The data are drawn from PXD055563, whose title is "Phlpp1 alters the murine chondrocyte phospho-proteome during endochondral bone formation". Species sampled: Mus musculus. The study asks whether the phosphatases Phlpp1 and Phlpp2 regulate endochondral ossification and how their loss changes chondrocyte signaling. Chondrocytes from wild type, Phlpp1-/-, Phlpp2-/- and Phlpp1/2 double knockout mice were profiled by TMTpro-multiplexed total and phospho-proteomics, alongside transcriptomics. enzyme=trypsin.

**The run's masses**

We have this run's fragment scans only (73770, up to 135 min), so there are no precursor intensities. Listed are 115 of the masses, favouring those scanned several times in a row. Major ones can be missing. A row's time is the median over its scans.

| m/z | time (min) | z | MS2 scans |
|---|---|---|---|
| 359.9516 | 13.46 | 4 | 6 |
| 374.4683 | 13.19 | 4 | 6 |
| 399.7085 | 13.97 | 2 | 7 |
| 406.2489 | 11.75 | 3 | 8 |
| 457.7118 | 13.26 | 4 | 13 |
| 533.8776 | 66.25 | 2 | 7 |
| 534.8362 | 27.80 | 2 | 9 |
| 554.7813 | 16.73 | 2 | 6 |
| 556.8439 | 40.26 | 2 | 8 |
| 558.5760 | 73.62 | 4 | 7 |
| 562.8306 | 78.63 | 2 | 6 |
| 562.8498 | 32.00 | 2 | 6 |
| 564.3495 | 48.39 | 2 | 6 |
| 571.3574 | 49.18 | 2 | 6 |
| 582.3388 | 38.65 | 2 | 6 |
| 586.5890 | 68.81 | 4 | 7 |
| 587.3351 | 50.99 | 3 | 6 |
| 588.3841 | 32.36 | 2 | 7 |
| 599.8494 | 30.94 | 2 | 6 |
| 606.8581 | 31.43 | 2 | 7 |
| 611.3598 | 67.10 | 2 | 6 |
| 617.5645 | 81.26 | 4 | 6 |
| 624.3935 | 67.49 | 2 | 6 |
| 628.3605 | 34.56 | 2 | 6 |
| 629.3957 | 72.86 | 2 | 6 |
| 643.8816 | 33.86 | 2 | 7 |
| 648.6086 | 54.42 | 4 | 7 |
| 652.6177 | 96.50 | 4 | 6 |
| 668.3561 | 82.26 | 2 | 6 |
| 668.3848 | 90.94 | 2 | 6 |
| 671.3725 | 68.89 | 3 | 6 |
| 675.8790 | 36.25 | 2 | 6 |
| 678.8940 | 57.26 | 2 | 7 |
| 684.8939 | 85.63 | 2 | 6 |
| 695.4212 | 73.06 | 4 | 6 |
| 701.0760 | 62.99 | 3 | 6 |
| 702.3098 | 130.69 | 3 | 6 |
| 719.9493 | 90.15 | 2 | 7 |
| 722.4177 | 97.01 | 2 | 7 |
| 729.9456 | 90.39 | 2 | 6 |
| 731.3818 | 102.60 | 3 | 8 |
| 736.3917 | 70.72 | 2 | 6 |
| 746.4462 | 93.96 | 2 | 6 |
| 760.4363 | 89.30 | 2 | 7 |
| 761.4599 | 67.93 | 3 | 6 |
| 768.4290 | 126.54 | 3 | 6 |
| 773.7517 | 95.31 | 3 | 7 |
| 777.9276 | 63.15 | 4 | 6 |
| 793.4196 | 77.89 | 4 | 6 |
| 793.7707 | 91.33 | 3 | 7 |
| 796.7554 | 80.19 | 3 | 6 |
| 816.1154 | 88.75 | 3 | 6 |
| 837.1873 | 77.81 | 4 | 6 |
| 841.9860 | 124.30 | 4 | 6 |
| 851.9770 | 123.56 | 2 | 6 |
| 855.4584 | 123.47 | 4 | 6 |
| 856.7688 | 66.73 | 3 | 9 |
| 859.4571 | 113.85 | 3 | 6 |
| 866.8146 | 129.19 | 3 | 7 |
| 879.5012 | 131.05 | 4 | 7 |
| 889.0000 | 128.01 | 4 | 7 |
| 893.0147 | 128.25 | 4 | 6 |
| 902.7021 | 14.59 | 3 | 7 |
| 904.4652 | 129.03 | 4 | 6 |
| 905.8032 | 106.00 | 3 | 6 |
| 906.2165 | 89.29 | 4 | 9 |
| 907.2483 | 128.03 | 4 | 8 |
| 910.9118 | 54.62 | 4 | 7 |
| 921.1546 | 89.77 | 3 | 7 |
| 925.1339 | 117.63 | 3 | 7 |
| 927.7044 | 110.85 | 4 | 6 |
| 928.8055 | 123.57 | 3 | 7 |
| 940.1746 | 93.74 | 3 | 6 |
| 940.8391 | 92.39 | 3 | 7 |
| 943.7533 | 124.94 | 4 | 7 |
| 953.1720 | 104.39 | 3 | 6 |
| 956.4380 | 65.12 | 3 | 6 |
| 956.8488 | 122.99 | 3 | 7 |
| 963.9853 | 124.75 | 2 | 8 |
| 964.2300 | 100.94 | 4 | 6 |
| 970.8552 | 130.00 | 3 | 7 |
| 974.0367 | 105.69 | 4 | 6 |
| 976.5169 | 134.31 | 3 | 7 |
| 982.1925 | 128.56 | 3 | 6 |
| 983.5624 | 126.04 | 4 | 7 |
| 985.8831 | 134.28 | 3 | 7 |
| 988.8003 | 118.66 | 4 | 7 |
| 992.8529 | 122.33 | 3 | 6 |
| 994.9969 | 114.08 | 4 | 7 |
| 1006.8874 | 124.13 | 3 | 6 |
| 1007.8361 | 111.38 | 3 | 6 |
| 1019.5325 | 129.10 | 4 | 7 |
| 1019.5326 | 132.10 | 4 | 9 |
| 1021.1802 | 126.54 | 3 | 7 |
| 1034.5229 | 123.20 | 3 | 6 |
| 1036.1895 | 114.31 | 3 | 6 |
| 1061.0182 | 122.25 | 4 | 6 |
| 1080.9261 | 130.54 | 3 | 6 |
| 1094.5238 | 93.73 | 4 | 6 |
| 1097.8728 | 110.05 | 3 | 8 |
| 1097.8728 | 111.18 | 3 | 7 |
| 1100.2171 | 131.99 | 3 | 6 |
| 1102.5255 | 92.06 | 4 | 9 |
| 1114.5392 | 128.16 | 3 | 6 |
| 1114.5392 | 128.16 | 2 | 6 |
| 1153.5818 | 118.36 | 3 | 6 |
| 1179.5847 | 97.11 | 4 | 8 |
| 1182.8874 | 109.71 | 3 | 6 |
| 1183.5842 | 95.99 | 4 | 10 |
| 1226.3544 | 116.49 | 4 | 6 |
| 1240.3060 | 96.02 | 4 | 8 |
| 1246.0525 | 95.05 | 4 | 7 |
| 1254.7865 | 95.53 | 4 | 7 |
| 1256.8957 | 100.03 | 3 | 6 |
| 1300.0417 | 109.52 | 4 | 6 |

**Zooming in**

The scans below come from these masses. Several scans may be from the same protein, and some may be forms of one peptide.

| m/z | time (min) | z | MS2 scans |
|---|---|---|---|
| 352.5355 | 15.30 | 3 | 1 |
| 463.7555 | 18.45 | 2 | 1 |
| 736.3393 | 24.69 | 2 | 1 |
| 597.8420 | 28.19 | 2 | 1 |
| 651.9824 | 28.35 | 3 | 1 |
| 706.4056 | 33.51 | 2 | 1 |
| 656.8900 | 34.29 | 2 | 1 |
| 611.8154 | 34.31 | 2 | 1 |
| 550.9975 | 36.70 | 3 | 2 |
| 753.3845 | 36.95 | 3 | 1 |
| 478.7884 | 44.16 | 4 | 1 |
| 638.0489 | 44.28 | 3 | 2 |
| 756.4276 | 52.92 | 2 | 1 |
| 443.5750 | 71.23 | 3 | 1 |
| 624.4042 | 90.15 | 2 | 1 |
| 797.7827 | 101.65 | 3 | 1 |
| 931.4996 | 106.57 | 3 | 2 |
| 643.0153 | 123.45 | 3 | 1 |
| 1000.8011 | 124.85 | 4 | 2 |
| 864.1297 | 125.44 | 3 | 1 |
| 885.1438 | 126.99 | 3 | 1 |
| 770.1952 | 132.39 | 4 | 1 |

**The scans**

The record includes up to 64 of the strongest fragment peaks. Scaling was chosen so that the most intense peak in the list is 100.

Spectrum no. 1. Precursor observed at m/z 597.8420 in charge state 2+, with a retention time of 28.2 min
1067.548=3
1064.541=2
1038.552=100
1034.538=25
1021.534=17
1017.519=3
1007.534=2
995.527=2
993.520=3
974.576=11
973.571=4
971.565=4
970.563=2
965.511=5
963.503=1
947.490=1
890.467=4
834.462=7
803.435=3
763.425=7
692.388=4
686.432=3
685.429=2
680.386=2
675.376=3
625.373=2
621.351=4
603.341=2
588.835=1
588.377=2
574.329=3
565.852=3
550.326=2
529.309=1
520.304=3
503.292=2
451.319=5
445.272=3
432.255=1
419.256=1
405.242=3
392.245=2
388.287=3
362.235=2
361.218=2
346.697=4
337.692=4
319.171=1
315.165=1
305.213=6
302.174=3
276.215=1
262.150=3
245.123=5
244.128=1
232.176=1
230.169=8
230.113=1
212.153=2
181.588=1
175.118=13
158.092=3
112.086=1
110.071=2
Best candidate: (tmtpro)-SQTAAAVSR [secure]
Protein: Isoform 2 of Histone-lysine N-methyltransferase EHMT1 (Ehmt1, Q5DW34-2) (or a close relative)
What each peak is: y1 at 175.118, y2 at 262.150, y3 at 361.218, y4 at 432.255, y5 at 503.292, y6 at 574.329, y7 at 675.376, y8 at 803.435, b1 at 392.245, b2 at 520.304, b3 at 621.351, b4 at 692.388, b5 at 763.425, b6 at 834.462, y1-NH3 at 158.092, y2-NH3 at 245.123, b3-H2O at 603.341, p-H2O^2+ at 588.835, internal TAA at 244.128, internal TAAA at 315.165, imm R-NH3 at 112.086, intact tag at 305.213

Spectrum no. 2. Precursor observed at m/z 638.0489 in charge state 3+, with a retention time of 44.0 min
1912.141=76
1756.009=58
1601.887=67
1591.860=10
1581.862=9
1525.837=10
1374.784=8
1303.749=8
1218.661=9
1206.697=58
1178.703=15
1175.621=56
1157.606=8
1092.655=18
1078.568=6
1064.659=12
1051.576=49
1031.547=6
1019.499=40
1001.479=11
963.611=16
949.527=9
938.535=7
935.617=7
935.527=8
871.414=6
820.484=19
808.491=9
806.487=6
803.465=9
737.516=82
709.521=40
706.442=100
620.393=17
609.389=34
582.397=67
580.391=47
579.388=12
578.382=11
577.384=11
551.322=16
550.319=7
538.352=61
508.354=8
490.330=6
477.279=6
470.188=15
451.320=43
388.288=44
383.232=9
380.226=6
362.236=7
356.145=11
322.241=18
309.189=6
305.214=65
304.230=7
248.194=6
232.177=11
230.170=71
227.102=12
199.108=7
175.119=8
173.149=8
Best candidate: (tmtpro)-K(tmtpro)PEENPASK(tmtpro) [secure]
Protein: Eukaryotic translation initiation factor 4B (Eif4b, Q8BGD9)
What each peak is: y1 at 451.320, y2 at 538.352, y3 at 609.389, y4 at 706.442, y5 at 820.484, y6 at 949.527, y7 at 1078.568, y8 at 1175.621, b1 at 737.516, b3 at 963.611, b4 at 1092.655, b5 at 1206.697, b6 at 1303.749, b7 at 1374.784, y5-NH3 at 803.465, y8-H2O at 1157.606, a1 at 709.521, a3 at 935.617, a4 at 1064.659, a5 at 1178.703, p at 1912.141, internal PEE at 356.145, internal PEEN at 470.188, intact tag at 305.214

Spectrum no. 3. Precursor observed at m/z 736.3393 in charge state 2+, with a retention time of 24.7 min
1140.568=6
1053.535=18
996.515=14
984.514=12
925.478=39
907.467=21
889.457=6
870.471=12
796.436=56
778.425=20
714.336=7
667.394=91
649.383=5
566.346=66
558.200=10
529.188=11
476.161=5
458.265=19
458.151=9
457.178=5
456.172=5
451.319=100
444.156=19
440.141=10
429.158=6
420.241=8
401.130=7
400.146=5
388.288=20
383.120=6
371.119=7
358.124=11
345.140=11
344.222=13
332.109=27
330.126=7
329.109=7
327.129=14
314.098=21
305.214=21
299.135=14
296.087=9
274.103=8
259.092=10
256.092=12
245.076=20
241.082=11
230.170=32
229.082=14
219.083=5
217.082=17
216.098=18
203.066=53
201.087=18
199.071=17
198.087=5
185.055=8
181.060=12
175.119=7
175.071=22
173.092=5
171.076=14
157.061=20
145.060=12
Best candidate: SDESGAEETDK(tmtpro) [secure]
Protein: THO complex subunit 2 (Thoc2, B1AZI6)
What each peak is: y1 at 451.319, y2 at 566.346, y3 at 667.394, y4 at 796.436, y5 at 925.478, y6 at 996.515, y7 at 1053.535, y8 at 1140.568, b2 at 203.066, b3 at 332.109, b5 at 476.161, y3-H2O at 649.383, y4-H2O at 778.425, y5-H2O at 907.467, b2-H2O at 185.055, b3-H2O at 314.098, b4-H2O at 401.130, b5-H2O at 458.151, b6-H2O at 529.188, a2 at 175.071, internal SG at 145.060, internal AE-CO at 173.092, internal SGA-H2O at 198.087, internal ES-H2O at 199.071, internal AE at 201.087, internal SGA at 216.098, internal ES at 217.082, internal EE-H2O at 241.082, internal DE at 245.076, internal ESG-H2O at 256.092, internal EE at 259.092, internal ESG at 274.103, internal ESGA at 345.140, intact tag at 305.214

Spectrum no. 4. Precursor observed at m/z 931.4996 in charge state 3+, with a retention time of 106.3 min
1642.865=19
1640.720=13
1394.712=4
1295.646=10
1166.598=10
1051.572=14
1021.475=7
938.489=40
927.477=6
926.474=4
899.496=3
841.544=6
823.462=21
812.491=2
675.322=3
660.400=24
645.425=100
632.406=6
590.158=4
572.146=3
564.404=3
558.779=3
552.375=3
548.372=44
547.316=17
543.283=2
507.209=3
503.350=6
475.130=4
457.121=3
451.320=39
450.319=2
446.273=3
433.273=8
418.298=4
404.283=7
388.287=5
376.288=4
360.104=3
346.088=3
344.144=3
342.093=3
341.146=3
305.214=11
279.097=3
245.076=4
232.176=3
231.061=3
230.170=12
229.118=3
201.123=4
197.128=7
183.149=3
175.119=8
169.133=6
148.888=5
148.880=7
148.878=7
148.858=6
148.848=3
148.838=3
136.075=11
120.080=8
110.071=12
Best candidate: (tmtpro)-QNLYDLDEDDDIVVPVPPK(tmtpro) [secure]
Protein: Polymerase delta-interacting protein 3 (Poldip3, Q8BG81)
What each peak is: y1 at 451.320, y2 at 548.372, y3 at 645.425, y5 at 841.544, b1 at 433.273, b2 at 547.316, b3 at 660.400, b4 at 823.462, b5 at 938.489, b6 at 1051.572, b7 at 1166.598, b8 at 1295.646, b11 at 1640.720, a3 at 632.406, internal VP-CO at 169.133, internal VP at 197.128, internal DL-CO at 201.123, internal DL at 229.118, internal DD at 231.061, internal DE at 245.076, internal YD at 279.097, internal DED-H2O at 342.093, internal DLD at 344.144, internal DDD at 346.088, internal DED at 360.104, internal DEDD at 475.130, internal YDLD at 507.209, imm Y at 136.075, intact tag at 305.214

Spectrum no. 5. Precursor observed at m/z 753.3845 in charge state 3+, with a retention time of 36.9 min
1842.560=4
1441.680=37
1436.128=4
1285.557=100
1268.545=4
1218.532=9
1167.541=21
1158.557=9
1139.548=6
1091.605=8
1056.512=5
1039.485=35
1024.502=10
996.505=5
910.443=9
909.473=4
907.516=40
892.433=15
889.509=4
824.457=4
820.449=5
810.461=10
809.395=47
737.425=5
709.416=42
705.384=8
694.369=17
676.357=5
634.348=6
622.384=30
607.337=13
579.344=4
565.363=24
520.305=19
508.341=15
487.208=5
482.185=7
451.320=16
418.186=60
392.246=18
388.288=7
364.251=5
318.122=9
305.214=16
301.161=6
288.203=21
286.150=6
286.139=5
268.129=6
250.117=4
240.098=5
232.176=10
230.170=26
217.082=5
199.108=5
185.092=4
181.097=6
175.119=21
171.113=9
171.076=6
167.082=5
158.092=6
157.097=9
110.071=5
Best candidate: (tmtpro)-SQSSDTEQPSPTSGGGK(tmtpro) [secure]
Protein: Eukaryotic translation initiation factor 4B (Eif4b, Q8BGD9)
What each peak is: y1 at 451.320, y2 at 508.341, y3 at 565.363, y4 at 622.384, y5 at 709.416, y6 at 810.461, y7 at 907.516, y9 at 1091.605, b1 at 392.246, b2 at 520.305, b3 at 607.337, b4 at 694.369, b5 at 809.395, b6 at 910.443, b7 at 1039.485, b8 at 1167.541, y7-H2O at 889.509, b4-H2O at 676.357, b6-H2O at 892.433, a1 at 364.251, a3 at 579.344, a8 at 1139.548, internal PS-CO at 157.097, internal PS-H2O at 167.082, internal PT-CO at 171.113, internal PT-H2O at 181.097, internal PS at 185.092, internal PT at 199.108, internal DT at 217.082, internal SPT-H2O at 268.129, internal SPT at 286.139, intact tag at 305.214

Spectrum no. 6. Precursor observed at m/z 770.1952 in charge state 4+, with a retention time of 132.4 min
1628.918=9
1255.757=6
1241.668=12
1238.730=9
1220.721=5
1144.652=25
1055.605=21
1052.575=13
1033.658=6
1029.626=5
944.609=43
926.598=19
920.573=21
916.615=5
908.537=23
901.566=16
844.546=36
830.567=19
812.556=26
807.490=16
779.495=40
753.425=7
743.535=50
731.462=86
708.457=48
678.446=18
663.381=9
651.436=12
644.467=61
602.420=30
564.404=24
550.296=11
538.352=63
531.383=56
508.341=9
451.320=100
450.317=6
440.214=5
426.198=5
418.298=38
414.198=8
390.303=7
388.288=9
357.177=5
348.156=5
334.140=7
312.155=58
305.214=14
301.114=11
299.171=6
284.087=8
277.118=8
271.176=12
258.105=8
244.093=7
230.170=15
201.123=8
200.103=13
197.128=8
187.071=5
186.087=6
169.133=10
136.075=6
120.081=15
Best candidate: (tmtpro)-LIAELGQDLSGNITSDLILENIK(tmtpro) [secure]
Protein: THO complex subunit 2 (Thoc2, B1AZI6)
What each peak is: y1 at 451.320, y2 at 564.404, y3 at 678.446, y4 at 807.490, y5 at 920.573, y6 at 1033.658, b1 at 418.298, b2 at 531.383, b3 at 602.420, b4 at 731.462, b5 at 844.546, b6 at 901.566, b7 at 1029.626, b8 at 1144.652, b13 at 1628.918, a1 at 390.303, internal LGQ at 299.171, internal GQD at 301.114, internal QDL at 357.177, internal LGQD at 414.198, intact tag at 305.214

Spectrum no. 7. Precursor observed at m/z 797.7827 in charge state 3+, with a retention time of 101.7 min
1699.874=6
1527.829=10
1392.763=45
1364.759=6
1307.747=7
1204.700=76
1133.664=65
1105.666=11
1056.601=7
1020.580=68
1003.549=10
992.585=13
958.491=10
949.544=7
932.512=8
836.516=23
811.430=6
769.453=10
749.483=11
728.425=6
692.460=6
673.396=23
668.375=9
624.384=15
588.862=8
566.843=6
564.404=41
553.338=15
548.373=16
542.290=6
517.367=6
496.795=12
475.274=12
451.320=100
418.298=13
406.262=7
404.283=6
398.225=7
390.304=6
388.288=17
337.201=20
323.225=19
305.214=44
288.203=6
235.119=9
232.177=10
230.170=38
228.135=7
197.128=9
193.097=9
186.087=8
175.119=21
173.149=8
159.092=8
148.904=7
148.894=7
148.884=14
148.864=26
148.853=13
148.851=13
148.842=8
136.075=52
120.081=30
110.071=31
Best candidate: (tmtpro)-RPDLYALAMGYSGQLK(tmtpro) [secure]
Protein: THO complex subunit 2 (Thoc2, B1AZI6)
What each peak is: y1 at 451.320, y2 at 564.404, y3 at 692.460, y4 at 749.483, y5 at 836.516, y7 at 1056.601, b3 at 673.396, b3^2+ at 337.201, b5 at 949.544, b5^2+ at 475.274, b6 at 1020.580, b7 at 1133.664, b8 at 1204.700, b9^2+ at 668.375, b10 at 1392.763, b13 at 1699.874, b4-NH3 at 769.453, b5-NH3 at 932.512, b6-NH3 at 1003.549, a6 at 992.585, a7 at 1105.666, a10 at 1364.759, internal GQ at 186.087, imm Y at 136.075, intact tag at 305.214

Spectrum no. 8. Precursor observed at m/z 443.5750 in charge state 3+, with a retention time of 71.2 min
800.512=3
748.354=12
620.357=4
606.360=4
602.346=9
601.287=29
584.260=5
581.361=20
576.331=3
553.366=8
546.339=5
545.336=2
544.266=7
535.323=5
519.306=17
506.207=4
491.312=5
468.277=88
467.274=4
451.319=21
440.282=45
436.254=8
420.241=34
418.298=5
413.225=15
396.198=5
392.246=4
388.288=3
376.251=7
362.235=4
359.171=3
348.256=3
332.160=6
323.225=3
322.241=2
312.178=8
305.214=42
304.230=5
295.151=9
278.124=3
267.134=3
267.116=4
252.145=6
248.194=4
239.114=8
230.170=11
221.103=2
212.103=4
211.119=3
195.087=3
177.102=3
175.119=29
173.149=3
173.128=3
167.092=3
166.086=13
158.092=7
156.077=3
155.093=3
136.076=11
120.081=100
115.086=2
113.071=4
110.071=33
Best candidate: (tmtpro)-YIFGMTHR [secure]
Protein: NADH dehydrogenase [ubiquinone] 1 alpha subcomplex subunit 9, mitochondrial (Ndufa9, Q9DC69)
What each peak is: y1 at 175.119, y2 at 312.178, y3 at 413.225, y4 at 544.266, y5 at 601.287, y6 at 748.354, b1 at 468.277, b2 at 581.361, y1-NH3 at 158.092, y2-NH3 at 295.151, y3-NH3 at 396.198, y5-NH3 at 584.260, a1 at 440.282, a2 at 553.366, internal TH-CO at 211.119, internal TH-H2O at 221.103, internal TH at 239.114, imm H at 110.071, imm F at 120.081, imm Y at 136.076, intact tag at 305.214

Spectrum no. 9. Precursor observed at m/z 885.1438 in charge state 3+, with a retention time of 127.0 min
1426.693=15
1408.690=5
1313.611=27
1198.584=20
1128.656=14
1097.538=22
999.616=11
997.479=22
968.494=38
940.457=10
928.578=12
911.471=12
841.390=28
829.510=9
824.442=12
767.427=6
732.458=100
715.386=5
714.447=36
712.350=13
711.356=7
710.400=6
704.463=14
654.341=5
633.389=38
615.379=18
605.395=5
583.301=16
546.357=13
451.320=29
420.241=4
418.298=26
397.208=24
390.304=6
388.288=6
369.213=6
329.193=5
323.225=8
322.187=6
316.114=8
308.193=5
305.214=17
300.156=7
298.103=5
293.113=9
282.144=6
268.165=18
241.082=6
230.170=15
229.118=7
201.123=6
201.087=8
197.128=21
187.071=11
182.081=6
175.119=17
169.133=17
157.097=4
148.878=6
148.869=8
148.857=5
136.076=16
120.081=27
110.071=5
Best candidate: (tmtpro)-IQSVPVAEVLDTEGSIQNFFR [secure]
Protein: Phosphatidylinositol 3-kinase catalytic subunit type 3 (Pik3c3, Q6PF93)
What each peak is: y1 at 175.119, y2 at 322.187, y4 at 583.301, y5 at 711.356, y6 at 824.442, y7 at 911.471, y8 at 968.494, y9 at 1097.538, y10 at 1198.584, y11 at 1313.611, y12 at 1426.693, b1 at 418.298, b2 at 546.357, b3 at 633.389, b4 at 732.458, b5 at 829.510, b6 at 928.578, b7 at 999.616, b8 at 1128.656, y12-H2O at 1408.690, b3-H2O at 615.379, b4-H2O at 714.447, a1 at 390.304, a3 at 605.395, a4 at 704.463, internal VP-CO at 169.133, internal EG at 187.071, internal VP at 197.128, internal AE at 201.087, internal SI at 201.123, internal EV at 229.118, internal PVA at 268.165, internal VAE-H2O at 282.144, internal VAE at 300.156, internal PVAE at 397.208, imm F at 120.081, intact tag at 305.214

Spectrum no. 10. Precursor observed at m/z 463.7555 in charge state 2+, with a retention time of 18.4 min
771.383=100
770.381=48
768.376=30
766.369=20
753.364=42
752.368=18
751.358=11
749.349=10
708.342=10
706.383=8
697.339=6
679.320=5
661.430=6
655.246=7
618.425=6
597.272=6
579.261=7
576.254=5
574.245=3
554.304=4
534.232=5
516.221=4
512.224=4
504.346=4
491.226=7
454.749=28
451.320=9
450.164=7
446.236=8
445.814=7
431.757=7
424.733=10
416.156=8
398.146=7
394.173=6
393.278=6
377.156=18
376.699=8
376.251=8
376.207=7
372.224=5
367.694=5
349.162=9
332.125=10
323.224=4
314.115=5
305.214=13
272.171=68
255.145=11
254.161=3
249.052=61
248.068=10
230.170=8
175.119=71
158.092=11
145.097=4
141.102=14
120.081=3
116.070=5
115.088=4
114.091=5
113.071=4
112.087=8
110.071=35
Best candidate: no peptide assigned

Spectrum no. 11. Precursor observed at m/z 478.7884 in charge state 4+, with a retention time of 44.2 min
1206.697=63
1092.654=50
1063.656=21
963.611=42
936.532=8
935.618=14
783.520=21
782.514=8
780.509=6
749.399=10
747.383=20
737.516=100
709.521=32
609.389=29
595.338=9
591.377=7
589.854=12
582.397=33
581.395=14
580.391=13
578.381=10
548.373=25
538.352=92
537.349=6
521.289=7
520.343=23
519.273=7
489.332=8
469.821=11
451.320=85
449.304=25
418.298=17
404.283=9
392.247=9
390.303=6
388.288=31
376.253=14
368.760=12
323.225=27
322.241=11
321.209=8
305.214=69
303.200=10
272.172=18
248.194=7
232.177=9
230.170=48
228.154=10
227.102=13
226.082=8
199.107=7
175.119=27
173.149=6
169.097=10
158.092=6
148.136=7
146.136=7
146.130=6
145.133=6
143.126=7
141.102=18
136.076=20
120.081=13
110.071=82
The same neutral mass as scan 2, at another charge and at about the same time. Recurring here: that scan's b1, b3, b4, b5, y1, y2 and y3.
Best candidate: (tmtpro)-K(tmtpro)PEENPASK(tmtpro) [secure]
Protein: Eukaryotic translation initiation factor 4B (Eif4b, Q8BGD9)
What each peak is: y1 at 451.320, y2 at 538.352, y3 at 609.389, b1 at 737.516, b3 at 963.611, b4 at 1092.654, b5 at 1206.697, y2-H2O at 520.343, y3-H2O at 591.377, b5-NH3^2+ at 595.338, a1 at 709.521, a3 at 935.618, intact tag at 305.214

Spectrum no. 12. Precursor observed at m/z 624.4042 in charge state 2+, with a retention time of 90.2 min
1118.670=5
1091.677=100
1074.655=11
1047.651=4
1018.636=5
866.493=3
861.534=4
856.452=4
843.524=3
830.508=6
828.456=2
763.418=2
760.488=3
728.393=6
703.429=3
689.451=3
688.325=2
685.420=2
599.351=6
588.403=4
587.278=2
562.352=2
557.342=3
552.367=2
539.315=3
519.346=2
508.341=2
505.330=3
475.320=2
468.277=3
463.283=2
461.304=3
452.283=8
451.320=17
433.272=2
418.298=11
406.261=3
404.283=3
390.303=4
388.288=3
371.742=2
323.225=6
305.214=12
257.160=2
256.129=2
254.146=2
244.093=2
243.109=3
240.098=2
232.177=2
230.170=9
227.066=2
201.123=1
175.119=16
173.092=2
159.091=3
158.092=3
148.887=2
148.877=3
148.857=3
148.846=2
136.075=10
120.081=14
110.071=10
Best candidate: (tmtpro)-LGLTATLVR [secure]
Protein: General transcription and DNA repair factor IIH helicase/translocase subunit XPB (Ercc3, P49135)
What each peak is: y1 at 175.119, y8 at 830.508, b1 at 418.298, b2 at 475.320, b3 at 588.403, b4 at 689.451, b5 at 760.488, b6 at 861.534, y1-NH3 at 158.092, y2-NH3 at 257.160, b6-H2O at 843.524, a1 at 390.303, intact tag at 305.214

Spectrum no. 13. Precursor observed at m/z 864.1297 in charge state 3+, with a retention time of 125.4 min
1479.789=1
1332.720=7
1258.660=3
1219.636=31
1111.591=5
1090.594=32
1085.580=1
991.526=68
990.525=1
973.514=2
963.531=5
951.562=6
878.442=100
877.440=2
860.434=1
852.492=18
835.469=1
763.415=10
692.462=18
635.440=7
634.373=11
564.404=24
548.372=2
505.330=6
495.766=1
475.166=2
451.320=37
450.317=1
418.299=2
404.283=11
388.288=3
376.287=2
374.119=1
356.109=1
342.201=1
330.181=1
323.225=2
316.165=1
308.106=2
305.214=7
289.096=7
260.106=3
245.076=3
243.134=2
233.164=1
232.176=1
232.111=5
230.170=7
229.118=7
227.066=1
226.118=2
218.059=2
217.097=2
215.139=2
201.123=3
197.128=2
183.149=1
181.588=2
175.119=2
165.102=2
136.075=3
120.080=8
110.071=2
Best candidate: (tmtpro)-VTEEDIVELFC(cam)VC(cam)GALK(tmtpro) [secure]
Protein: Polymerase delta-interacting protein 3 (Poldip3, Q8BG81)
What each peak is: y1 at 451.320, y2 at 564.404, y3 at 635.440, y4 at 692.462, y5 at 852.492, y6 at 951.562, y7 at 1111.591, y8 at 1258.660, b1 at 404.283, b2 at 505.330, b3 at 634.373, b4 at 763.415, b5 at 878.442, b6 at 991.526, b7 at 1090.594, b8 at 1219.636, b9 at 1332.720, b10 at 1479.789, y5-NH3 at 835.469, b5-H2O at 860.434, b6-H2O at 973.514, a1 at 376.287, a6 at 963.531, internal DI-CO at 201.123, internal EL-CO at 215.139, internal C(cam)G at 218.059, internal ED-H2O at 227.066, internal DI at 229.118, internal C(cam)V-CO at 232.111, internal EL at 243.134, internal ED at 245.076, internal C(cam)V at 260.106, internal C(cam)GA at 289.096, internal FC(cam) at 308.106, internal IVE at 342.201, internal EED-H2O at 356.109, internal EED at 374.119, internal TEED at 475.166, imm F at 120.080, intact tag at 305.214

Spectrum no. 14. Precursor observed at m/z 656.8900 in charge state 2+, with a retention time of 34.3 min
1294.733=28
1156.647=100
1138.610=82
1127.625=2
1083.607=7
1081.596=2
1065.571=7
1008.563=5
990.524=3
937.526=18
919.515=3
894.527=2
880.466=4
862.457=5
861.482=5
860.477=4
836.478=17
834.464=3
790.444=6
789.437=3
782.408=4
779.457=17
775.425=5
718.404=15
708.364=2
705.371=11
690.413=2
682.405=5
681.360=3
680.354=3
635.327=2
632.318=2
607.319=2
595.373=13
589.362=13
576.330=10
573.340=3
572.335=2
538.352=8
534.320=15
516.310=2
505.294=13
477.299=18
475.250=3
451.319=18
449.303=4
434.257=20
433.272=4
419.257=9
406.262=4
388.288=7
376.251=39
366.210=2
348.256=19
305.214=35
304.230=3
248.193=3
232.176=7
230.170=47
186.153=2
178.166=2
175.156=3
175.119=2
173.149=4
Best candidate: (tmtpro)-ATGPSGSK(tmtpro) [secure]
Protein: Mitotic spindle assembly checkpoint protein MAD1 (Mad1l1, Q9WTX8)
What each peak is: y1 at 451.319, y2 at 538.352, y3 at 595.373, y4 at 682.405, y5 at 779.457, y6 at 836.478, y7 at 937.526, b1 at 376.251, b2 at 477.299, b3 at 534.320, b5 at 718.404, b6 at 775.425, b7 at 862.457, y7-H2O at 919.515, b3-H2O at 516.310, a1 at 348.256, a2 at 449.303, a5 at 690.413, a7 at 834.464, intact tag at 305.214

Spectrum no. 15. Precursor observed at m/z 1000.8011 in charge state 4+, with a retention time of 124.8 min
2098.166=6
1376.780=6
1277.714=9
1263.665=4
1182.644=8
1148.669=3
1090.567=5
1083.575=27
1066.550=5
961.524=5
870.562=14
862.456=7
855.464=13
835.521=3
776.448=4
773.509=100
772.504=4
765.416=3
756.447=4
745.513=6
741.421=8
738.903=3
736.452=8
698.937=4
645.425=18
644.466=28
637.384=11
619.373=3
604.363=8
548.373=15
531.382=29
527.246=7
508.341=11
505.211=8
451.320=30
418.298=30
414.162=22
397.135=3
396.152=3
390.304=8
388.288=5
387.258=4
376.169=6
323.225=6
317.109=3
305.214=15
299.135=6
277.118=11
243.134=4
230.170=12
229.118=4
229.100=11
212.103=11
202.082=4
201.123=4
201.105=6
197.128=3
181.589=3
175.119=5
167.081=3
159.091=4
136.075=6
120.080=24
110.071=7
Best candidate: (tmtpro)-LLLEPMFEVPNSDIVC(cam)VEVDK(tmtpro)EVVEGK(tmtpro) [secure]
Protein: ATP-dependent clpX-like chaperone, mitochondrial (Clpx, Q9JHS4)
What each peak is: y1 at 451.320, y2 at 508.341, y3 at 637.384, y4 at 736.452, y5 at 835.521, y7^2+ at 698.937, y8^2+ at 756.447, y13 at 2098.166, b1 at 418.298, b2 at 531.382, b3 at 644.466, b4 at 773.509, b5 at 870.562, b7 at 1148.669, b8 at 1277.714, b9 at 1376.780, y3-H2O at 619.373, a1 at 390.304, a4 at 745.513, internal VP at 197.128, internal PM-CO at 201.105, internal EV-CO at 201.123, internal NS at 202.082, internal PN at 212.103, internal PM at 229.100, internal EV at 229.118, internal LE at 243.134, internal FE at 277.118, internal PNS at 299.135, internal NSD at 317.109, internal PMF at 376.169, internal PNSD at 414.162, internal EPMF at 505.211, internal PNSDI at 527.246, internal EVDK(tmtpro) at 776.448, imm F at 120.080, intact tag at 305.214

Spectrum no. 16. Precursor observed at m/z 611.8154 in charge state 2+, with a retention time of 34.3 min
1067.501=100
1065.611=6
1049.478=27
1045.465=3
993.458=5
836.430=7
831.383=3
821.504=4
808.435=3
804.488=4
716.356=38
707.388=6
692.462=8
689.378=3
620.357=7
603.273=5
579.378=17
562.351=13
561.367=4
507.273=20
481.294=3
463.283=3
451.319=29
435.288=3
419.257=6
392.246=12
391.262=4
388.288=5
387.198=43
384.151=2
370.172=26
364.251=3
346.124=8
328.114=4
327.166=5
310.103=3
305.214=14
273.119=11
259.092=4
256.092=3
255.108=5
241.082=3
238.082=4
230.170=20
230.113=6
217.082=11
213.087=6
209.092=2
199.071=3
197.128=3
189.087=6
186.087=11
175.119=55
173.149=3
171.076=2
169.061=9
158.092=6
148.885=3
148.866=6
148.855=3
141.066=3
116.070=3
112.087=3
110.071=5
Best candidate: (tmtpro)-SDISEPDR [secure]
Protein: THO complex subunit 2 (Thoc2, B1AZI6)
What each peak is: y1 at 175.119, y3 at 387.198, y5 at 603.273, y6 at 716.356, y7 at 831.383, b1 at 392.246, b2 at 507.273, b3 at 620.357, b4 at 707.388, b5 at 836.430, y1-NH3 at 158.092, y2-NH3 at 273.119, y3-NH3 at 370.172, b4-H2O at 689.378, a1 at 364.251, a5 at 808.435, imm R-NH3 at 112.087, intact tag at 305.214

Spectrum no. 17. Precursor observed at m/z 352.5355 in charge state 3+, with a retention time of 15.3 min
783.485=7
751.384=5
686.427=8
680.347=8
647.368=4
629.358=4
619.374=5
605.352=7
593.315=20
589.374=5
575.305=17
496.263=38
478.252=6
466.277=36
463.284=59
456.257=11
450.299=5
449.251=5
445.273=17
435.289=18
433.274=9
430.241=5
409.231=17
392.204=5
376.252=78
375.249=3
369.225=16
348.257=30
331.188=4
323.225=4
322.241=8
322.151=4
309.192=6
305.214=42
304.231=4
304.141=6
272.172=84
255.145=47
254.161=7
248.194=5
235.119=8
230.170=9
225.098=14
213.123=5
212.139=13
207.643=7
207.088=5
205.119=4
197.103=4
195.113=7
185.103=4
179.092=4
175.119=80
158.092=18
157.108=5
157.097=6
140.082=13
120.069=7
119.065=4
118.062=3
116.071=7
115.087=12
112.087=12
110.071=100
Best candidate: (tmtpro)-SAPSHPR [uncertain]; (tmtpro)-SAPSPHR [outside chance]; (tmtpro)-ASPSPHR [outside chance]
The peaks leave doubt about the order of one residue pair.
What each peak is for the leading candidate: y1 at 175.119, y2 at 272.172, y3 at 409.231, y3^2+ at 205.119, y4 at 496.263, y5 at 593.315, b2 at 463.284, b4 at 647.368, y1-H2O at 157.108, y1-NH3 at 158.092, y2-H2O at 254.161, y2-NH3 at 255.145, y3-NH3 at 392.204, y4-H2O at 478.252, y5-H2O at 575.305, b2-H2O at 445.273, b4-H2O at 629.358, a2 at 435.289, a4 at 619.374, internal SH-CO at 197.103, internal SH-H2O at 207.088, internal SH at 225.098, internal HP at 235.119, internal PSH-H2O at 304.141, internal PSH at 322.151, imm H at 110.071, imm R-NH3 at 112.087, intact tag at 305.214

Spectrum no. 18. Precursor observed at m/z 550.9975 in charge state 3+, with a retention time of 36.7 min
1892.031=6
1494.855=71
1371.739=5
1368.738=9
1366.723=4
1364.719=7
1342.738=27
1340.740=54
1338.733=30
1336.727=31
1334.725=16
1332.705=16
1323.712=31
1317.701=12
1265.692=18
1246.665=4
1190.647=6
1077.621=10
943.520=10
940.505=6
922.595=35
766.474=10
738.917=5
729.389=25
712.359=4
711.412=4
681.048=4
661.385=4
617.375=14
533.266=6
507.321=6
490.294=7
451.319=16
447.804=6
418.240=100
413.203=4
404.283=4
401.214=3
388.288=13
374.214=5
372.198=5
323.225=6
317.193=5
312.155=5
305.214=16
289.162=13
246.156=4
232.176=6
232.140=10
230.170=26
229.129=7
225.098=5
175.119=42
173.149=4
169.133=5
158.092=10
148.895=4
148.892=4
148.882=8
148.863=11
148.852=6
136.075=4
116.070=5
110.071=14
Best candidate: (tmtpro)-GGAK(tmtpro)PVDTAAR [secure]
Protein: Eukaryotic translation initiation factor 4B (Eif4b, Q8BGD9)
What each peak is: y1 at 175.119, y2 at 246.156, y3 at 317.193, y4 at 418.240, y5 at 533.266, y7 at 729.389, b3 at 490.294, b4 at 922.595, b7^2+ at 617.375, y1-NH3 at 158.092, y2-NH3 at 229.129, y4-NH3 at 401.214, y7-NH3 at 712.359, internal PVD at 312.155, internal PVDT at 413.203, intact tag at 305.214

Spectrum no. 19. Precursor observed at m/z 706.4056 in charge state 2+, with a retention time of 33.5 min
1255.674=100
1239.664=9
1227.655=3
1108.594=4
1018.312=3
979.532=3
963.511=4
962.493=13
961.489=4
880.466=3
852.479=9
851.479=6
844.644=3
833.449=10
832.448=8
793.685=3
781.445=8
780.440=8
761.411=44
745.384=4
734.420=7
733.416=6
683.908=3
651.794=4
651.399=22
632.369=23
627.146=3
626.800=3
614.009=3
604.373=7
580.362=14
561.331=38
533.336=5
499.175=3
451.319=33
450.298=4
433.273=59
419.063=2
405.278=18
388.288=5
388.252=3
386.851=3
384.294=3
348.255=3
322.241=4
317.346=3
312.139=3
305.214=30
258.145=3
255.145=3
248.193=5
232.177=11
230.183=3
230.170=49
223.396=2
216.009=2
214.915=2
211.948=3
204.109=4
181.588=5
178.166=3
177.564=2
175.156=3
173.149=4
Best candidate: (tmtpro)-QQAEAEK(tmtpro) [secure]
Protein: ATP-dependent clpX-like chaperone, mitochondrial (Clpx, Q9JHS4)
What each peak is: y1 at 451.319, y2 at 580.362, y3 at 651.399, y4 at 780.440, y5 at 851.479, y6 at 979.532, b1 at 433.273, b2 at 561.331, b3 at 632.369, b4 at 761.411, b5 at 832.448, b6 at 961.489, a1 at 405.278, a2 at 533.336, a3 at 604.373, a4 at 733.416, intact tag at 305.214

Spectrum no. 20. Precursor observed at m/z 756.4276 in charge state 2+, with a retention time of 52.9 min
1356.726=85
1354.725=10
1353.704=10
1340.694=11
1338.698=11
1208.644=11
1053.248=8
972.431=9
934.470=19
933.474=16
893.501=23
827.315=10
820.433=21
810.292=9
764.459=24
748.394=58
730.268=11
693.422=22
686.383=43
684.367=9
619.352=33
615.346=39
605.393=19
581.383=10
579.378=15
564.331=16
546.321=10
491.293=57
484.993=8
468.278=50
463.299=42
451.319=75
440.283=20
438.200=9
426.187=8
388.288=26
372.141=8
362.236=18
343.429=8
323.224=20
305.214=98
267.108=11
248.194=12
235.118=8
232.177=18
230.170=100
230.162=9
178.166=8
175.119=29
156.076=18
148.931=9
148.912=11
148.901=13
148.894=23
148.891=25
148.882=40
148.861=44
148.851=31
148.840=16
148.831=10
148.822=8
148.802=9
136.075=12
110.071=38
Best candidate: (tmtpro)-WQEANQK(tmtpro) [secure]
Protein: Mitotic spindle assembly checkpoint protein MAD1 (Mad1l1, Q9WTX8)
What each peak is: y1 at 451.319, y2 at 579.378, y3 at 693.422, y4 at 764.459, y5 at 893.501, b1 at 491.293, b2 at 619.352, b3 at 748.394, b5 at 933.474, a1 at 463.299, intact tag at 305.214, b5 13C at 934.470

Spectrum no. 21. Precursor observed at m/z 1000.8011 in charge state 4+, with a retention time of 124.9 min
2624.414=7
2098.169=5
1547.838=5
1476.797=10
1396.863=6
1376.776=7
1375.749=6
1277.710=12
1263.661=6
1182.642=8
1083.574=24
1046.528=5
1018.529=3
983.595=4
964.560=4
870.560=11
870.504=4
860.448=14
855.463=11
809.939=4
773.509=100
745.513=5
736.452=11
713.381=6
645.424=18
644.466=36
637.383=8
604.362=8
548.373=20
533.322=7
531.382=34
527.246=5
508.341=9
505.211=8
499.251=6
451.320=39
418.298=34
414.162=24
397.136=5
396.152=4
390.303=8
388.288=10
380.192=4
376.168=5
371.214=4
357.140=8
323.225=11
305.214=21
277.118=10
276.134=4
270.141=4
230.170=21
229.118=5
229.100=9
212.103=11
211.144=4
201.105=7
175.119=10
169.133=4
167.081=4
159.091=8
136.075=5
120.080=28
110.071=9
Same precursor as scan 15 and at about the same time. Shared peaks include that scan's b5, b8, b9, y1, y2, y3, y4 and y13.
Best candidate: (tmtpro)-LLLEPMFEVPNSDIVC(cam)VEVDK(tmtpro)EVVEGK(tmtpro) [secure]
Protein: ATP-dependent clpX-like chaperone, mitochondrial (Clpx, Q9JHS4)
What each peak is: y1 at 451.320, y2 at 508.341, y3 at 637.383, y4 at 736.452, y6 at 964.560, y7 at 1396.863, y10^2+ at 870.504, y13 at 2098.169, y18 at 2624.414, b1 at 418.298, b2 at 531.382, b3 at 644.466, b4 at 773.509, b5 at 870.560, b8 at 1277.710, b9 at 1376.776, b6-H2O at 983.595, a1 at 390.303, a4 at 745.513, internal PM-CO at 201.105, internal PN at 212.103, internal PM at 229.100, internal EV at 229.118, internal FE at 277.118, internal PMF at 376.168, internal PNSD at 414.162, internal EPMF at 505.211, internal PNSDI at 527.246, imm F at 120.080, intact tag at 305.214

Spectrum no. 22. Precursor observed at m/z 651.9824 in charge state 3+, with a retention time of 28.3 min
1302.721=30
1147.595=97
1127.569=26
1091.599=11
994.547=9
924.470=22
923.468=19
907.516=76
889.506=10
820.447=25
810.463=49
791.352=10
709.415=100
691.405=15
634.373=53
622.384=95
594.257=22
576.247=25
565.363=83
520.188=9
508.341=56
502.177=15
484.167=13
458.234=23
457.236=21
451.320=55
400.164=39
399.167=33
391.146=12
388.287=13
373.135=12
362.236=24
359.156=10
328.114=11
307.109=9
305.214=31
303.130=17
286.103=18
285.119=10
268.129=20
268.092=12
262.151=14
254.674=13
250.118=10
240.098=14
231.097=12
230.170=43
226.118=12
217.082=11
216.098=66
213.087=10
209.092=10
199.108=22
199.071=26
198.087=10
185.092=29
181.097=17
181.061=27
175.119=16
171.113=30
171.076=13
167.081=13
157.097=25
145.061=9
Relative to scan 5, the neutral mass is about 304.21 Da lighter. The peaks in common include that scan's y1, y2, y3, y4, y5, y6, y7 and y9. Shifted by that mass: scan 5's b2 to 216.098, b3 to 303.130.
Best candidate: SQSSDTEQPSPTSGGGK(tmtpro) [secure]
Protein: Eukaryotic translation initiation factor 4B (Eif4b, Q8BGD9)
What each peak is: y1 at 451.320, y2 at 508.341, y2^2+ at 254.674, y3 at 565.363, y4 at 622.384, y5 at 709.415, y6 at 810.463, y7 at 907.516, y8 at 994.547, y9 at 1091.599, b2 at 216.098, b3 at 303.130, y5-H2O at 691.405, y7-H2O at 889.506, b2-H2O at 198.087, b2-NH3 at 199.071, b3-H2O at 285.119, b3-NH3 at 286.103, b4-NH3 at 373.135, internal SG at 145.061, internal PS-CO at 157.097, internal PS-H2O at 167.081, internal PT-CO at 171.113, internal PT-H2O at 181.097, internal PS at 185.092, internal PT at 199.108, internal TE-H2O at 213.087, internal DT at 217.082, internal QP at 226.118, internal TE at 231.097, internal TEQ at 359.156, internal SSDT at 391.146, intact tag at 305.214

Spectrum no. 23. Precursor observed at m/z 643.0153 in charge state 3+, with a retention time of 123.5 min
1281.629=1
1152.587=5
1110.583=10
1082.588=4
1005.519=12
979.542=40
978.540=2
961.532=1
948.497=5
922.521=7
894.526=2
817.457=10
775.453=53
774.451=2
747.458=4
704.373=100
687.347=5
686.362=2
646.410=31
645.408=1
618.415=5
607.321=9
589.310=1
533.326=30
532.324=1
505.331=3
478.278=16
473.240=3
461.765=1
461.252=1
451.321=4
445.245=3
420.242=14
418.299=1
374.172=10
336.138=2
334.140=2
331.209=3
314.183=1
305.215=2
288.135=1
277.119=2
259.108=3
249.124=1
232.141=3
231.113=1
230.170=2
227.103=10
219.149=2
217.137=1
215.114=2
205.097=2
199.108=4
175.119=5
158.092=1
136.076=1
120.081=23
Best candidate: (tmtpro)-DLIEFGMIPEFVGR [secure]
Protein: ATP-dependent clpX-like chaperone, mitochondrial (Clpx, Q9JHS4)
What each peak is: y1 at 175.119, y2 at 232.141, y3 at 331.209, y4 at 478.278, y5 at 607.321, y6 at 704.373, y7 at 817.457, y8 at 948.497, y9 at 1005.519, y10 at 1152.587, y11 at 1281.629, b1 at 420.242, b2 at 533.326, b3 at 646.410, b4 at 775.453, b5 at 922.521, b6 at 979.542, b7 at 1110.583, y1-NH3 at 158.092, y2-NH3 at 215.114, y3-NH3 at 314.183, y4-NH3 at 461.252, y5-H2O at 589.310, y6-H2O at 686.362, y6-NH3 at 687.347, b6-H2O at 961.532, a2 at 505.331, a3 at 618.415, a4 at 747.458, a5 at 894.526, a7 at 1082.588, internal PE-CO at 199.108, internal FG at 205.097, internal PE at 227.103, internal EF-CO at 249.124, internal EF-H2O at 259.108, internal EF at 277.119, internal EFG at 334.140, internal FGM at 336.138, internal PEF at 374.172, internal PEFV at 473.240, imm F at 120.081, intact tag at 305.215

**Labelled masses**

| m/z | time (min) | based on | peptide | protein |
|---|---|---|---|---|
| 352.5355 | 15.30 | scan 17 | (tmtpro)-SAPSHPR (only a guess) | - |
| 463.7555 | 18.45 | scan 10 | not assigned | - |
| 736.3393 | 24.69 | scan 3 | SDESGAEETDK(tmtpro) | Thoc2 |
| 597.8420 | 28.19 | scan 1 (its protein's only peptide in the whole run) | (tmtpro)-SQTAAAVSR | Ehmt1 (or a close relative) (rests on one peptide) |
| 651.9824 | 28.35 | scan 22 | SQSSDTEQPSPTSGGGK(tmtpro) | Eif4b |
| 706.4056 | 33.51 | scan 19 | (tmtpro)-QQAEAEK(tmtpro) | Clpx |
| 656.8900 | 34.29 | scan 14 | (tmtpro)-ATGPSGSK(tmtpro) | Mad1l1 |
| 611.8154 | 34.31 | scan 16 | (tmtpro)-SDISEPDR | Thoc2 |
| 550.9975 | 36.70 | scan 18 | (tmtpro)-GGAK(tmtpro)PVDTAAR | Eif4b |
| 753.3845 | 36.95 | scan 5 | (tmtpro)-SQSSDTEQPSPTSGGGK(tmtpro) | Eif4b |
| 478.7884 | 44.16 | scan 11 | (tmtpro)-K(tmtpro)PEENPASK(tmtpro) | Eif4b |
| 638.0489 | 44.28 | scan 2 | (tmtpro)-K(tmtpro)PEENPASK(tmtpro) | Eif4b |
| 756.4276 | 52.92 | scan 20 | (tmtpro)-WQEANQK(tmtpro) | Mad1l1 |
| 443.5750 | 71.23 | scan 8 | (tmtpro)-YIFGMTHR | Ndufa9 |
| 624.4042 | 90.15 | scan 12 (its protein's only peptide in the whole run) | (tmtpro)-LGLTATLVR | Ercc3 (rests on one peptide) |
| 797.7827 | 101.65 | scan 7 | (tmtpro)-RPDLYALAMGYSGQLK(tmtpro) | Thoc2 |
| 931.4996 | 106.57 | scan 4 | (tmtpro)-QNLYDLDEDDDIVVPVPPK(tmtpro) | Poldip3 |
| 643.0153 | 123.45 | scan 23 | (tmtpro)-DLIEFGMIPEFVGR | Clpx |
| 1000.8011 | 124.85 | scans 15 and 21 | (tmtpro)-LLLEPMFEVPNSDIVC(cam)VEVDK(tmtpro)EVVEGK(tmtpro) | Clpx |
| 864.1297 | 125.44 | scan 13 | (tmtpro)-VTEEDIVELFC(cam)VC(cam)GALK(tmtpro) | Poldip3 |
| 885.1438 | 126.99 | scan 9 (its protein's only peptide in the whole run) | (tmtpro)-IQSVPVAEVLDTEGSIQNFFR | Pik3c3 (rests on one peptide) |
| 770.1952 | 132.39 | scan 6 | (tmtpro)-LIAELGQDLSGNITSDLILENIK(tmtpro) | Thoc2 |

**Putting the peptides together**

- Scans 2, 5, 11, 18 and 22: 3 peptides of Eukaryotic translation initiation factor 4B (Eif4b, Q8BGD9). These scans cover residues 362-372, 495-511 and 578-586 of its 611 residues.
- Scans 3, 6, 7 and 16: 4 peptides of THO complex subunit 2 (Thoc2, B1AZI6). These scans cover residues 175-197, 1159-1174, 1219-1229 and 1398-1405 of its 1594 residues.
- Scans 4 and 13: 2 peptides of Polymerase delta-interacting protein 3 (Poldip3, Q8BG81). These scans cover residues 179-197 and 291-307 of its 420 residues.
- Scans 14 and 20: 2 peptides of Mitotic spindle assembly checkpoint protein MAD1 (Mad1l1, Q9WTX8). These scans cover residues 201-207 and 666-673 of its 717 residues.
- Scans 15, 19, 21 and 23: 3 peptides of ATP-dependent clpX-like chaperone, mitochondrial (Clpx, Q9JHS4). These scans cover residues 212-218, 487-500 and 572-598 of its 634 residues.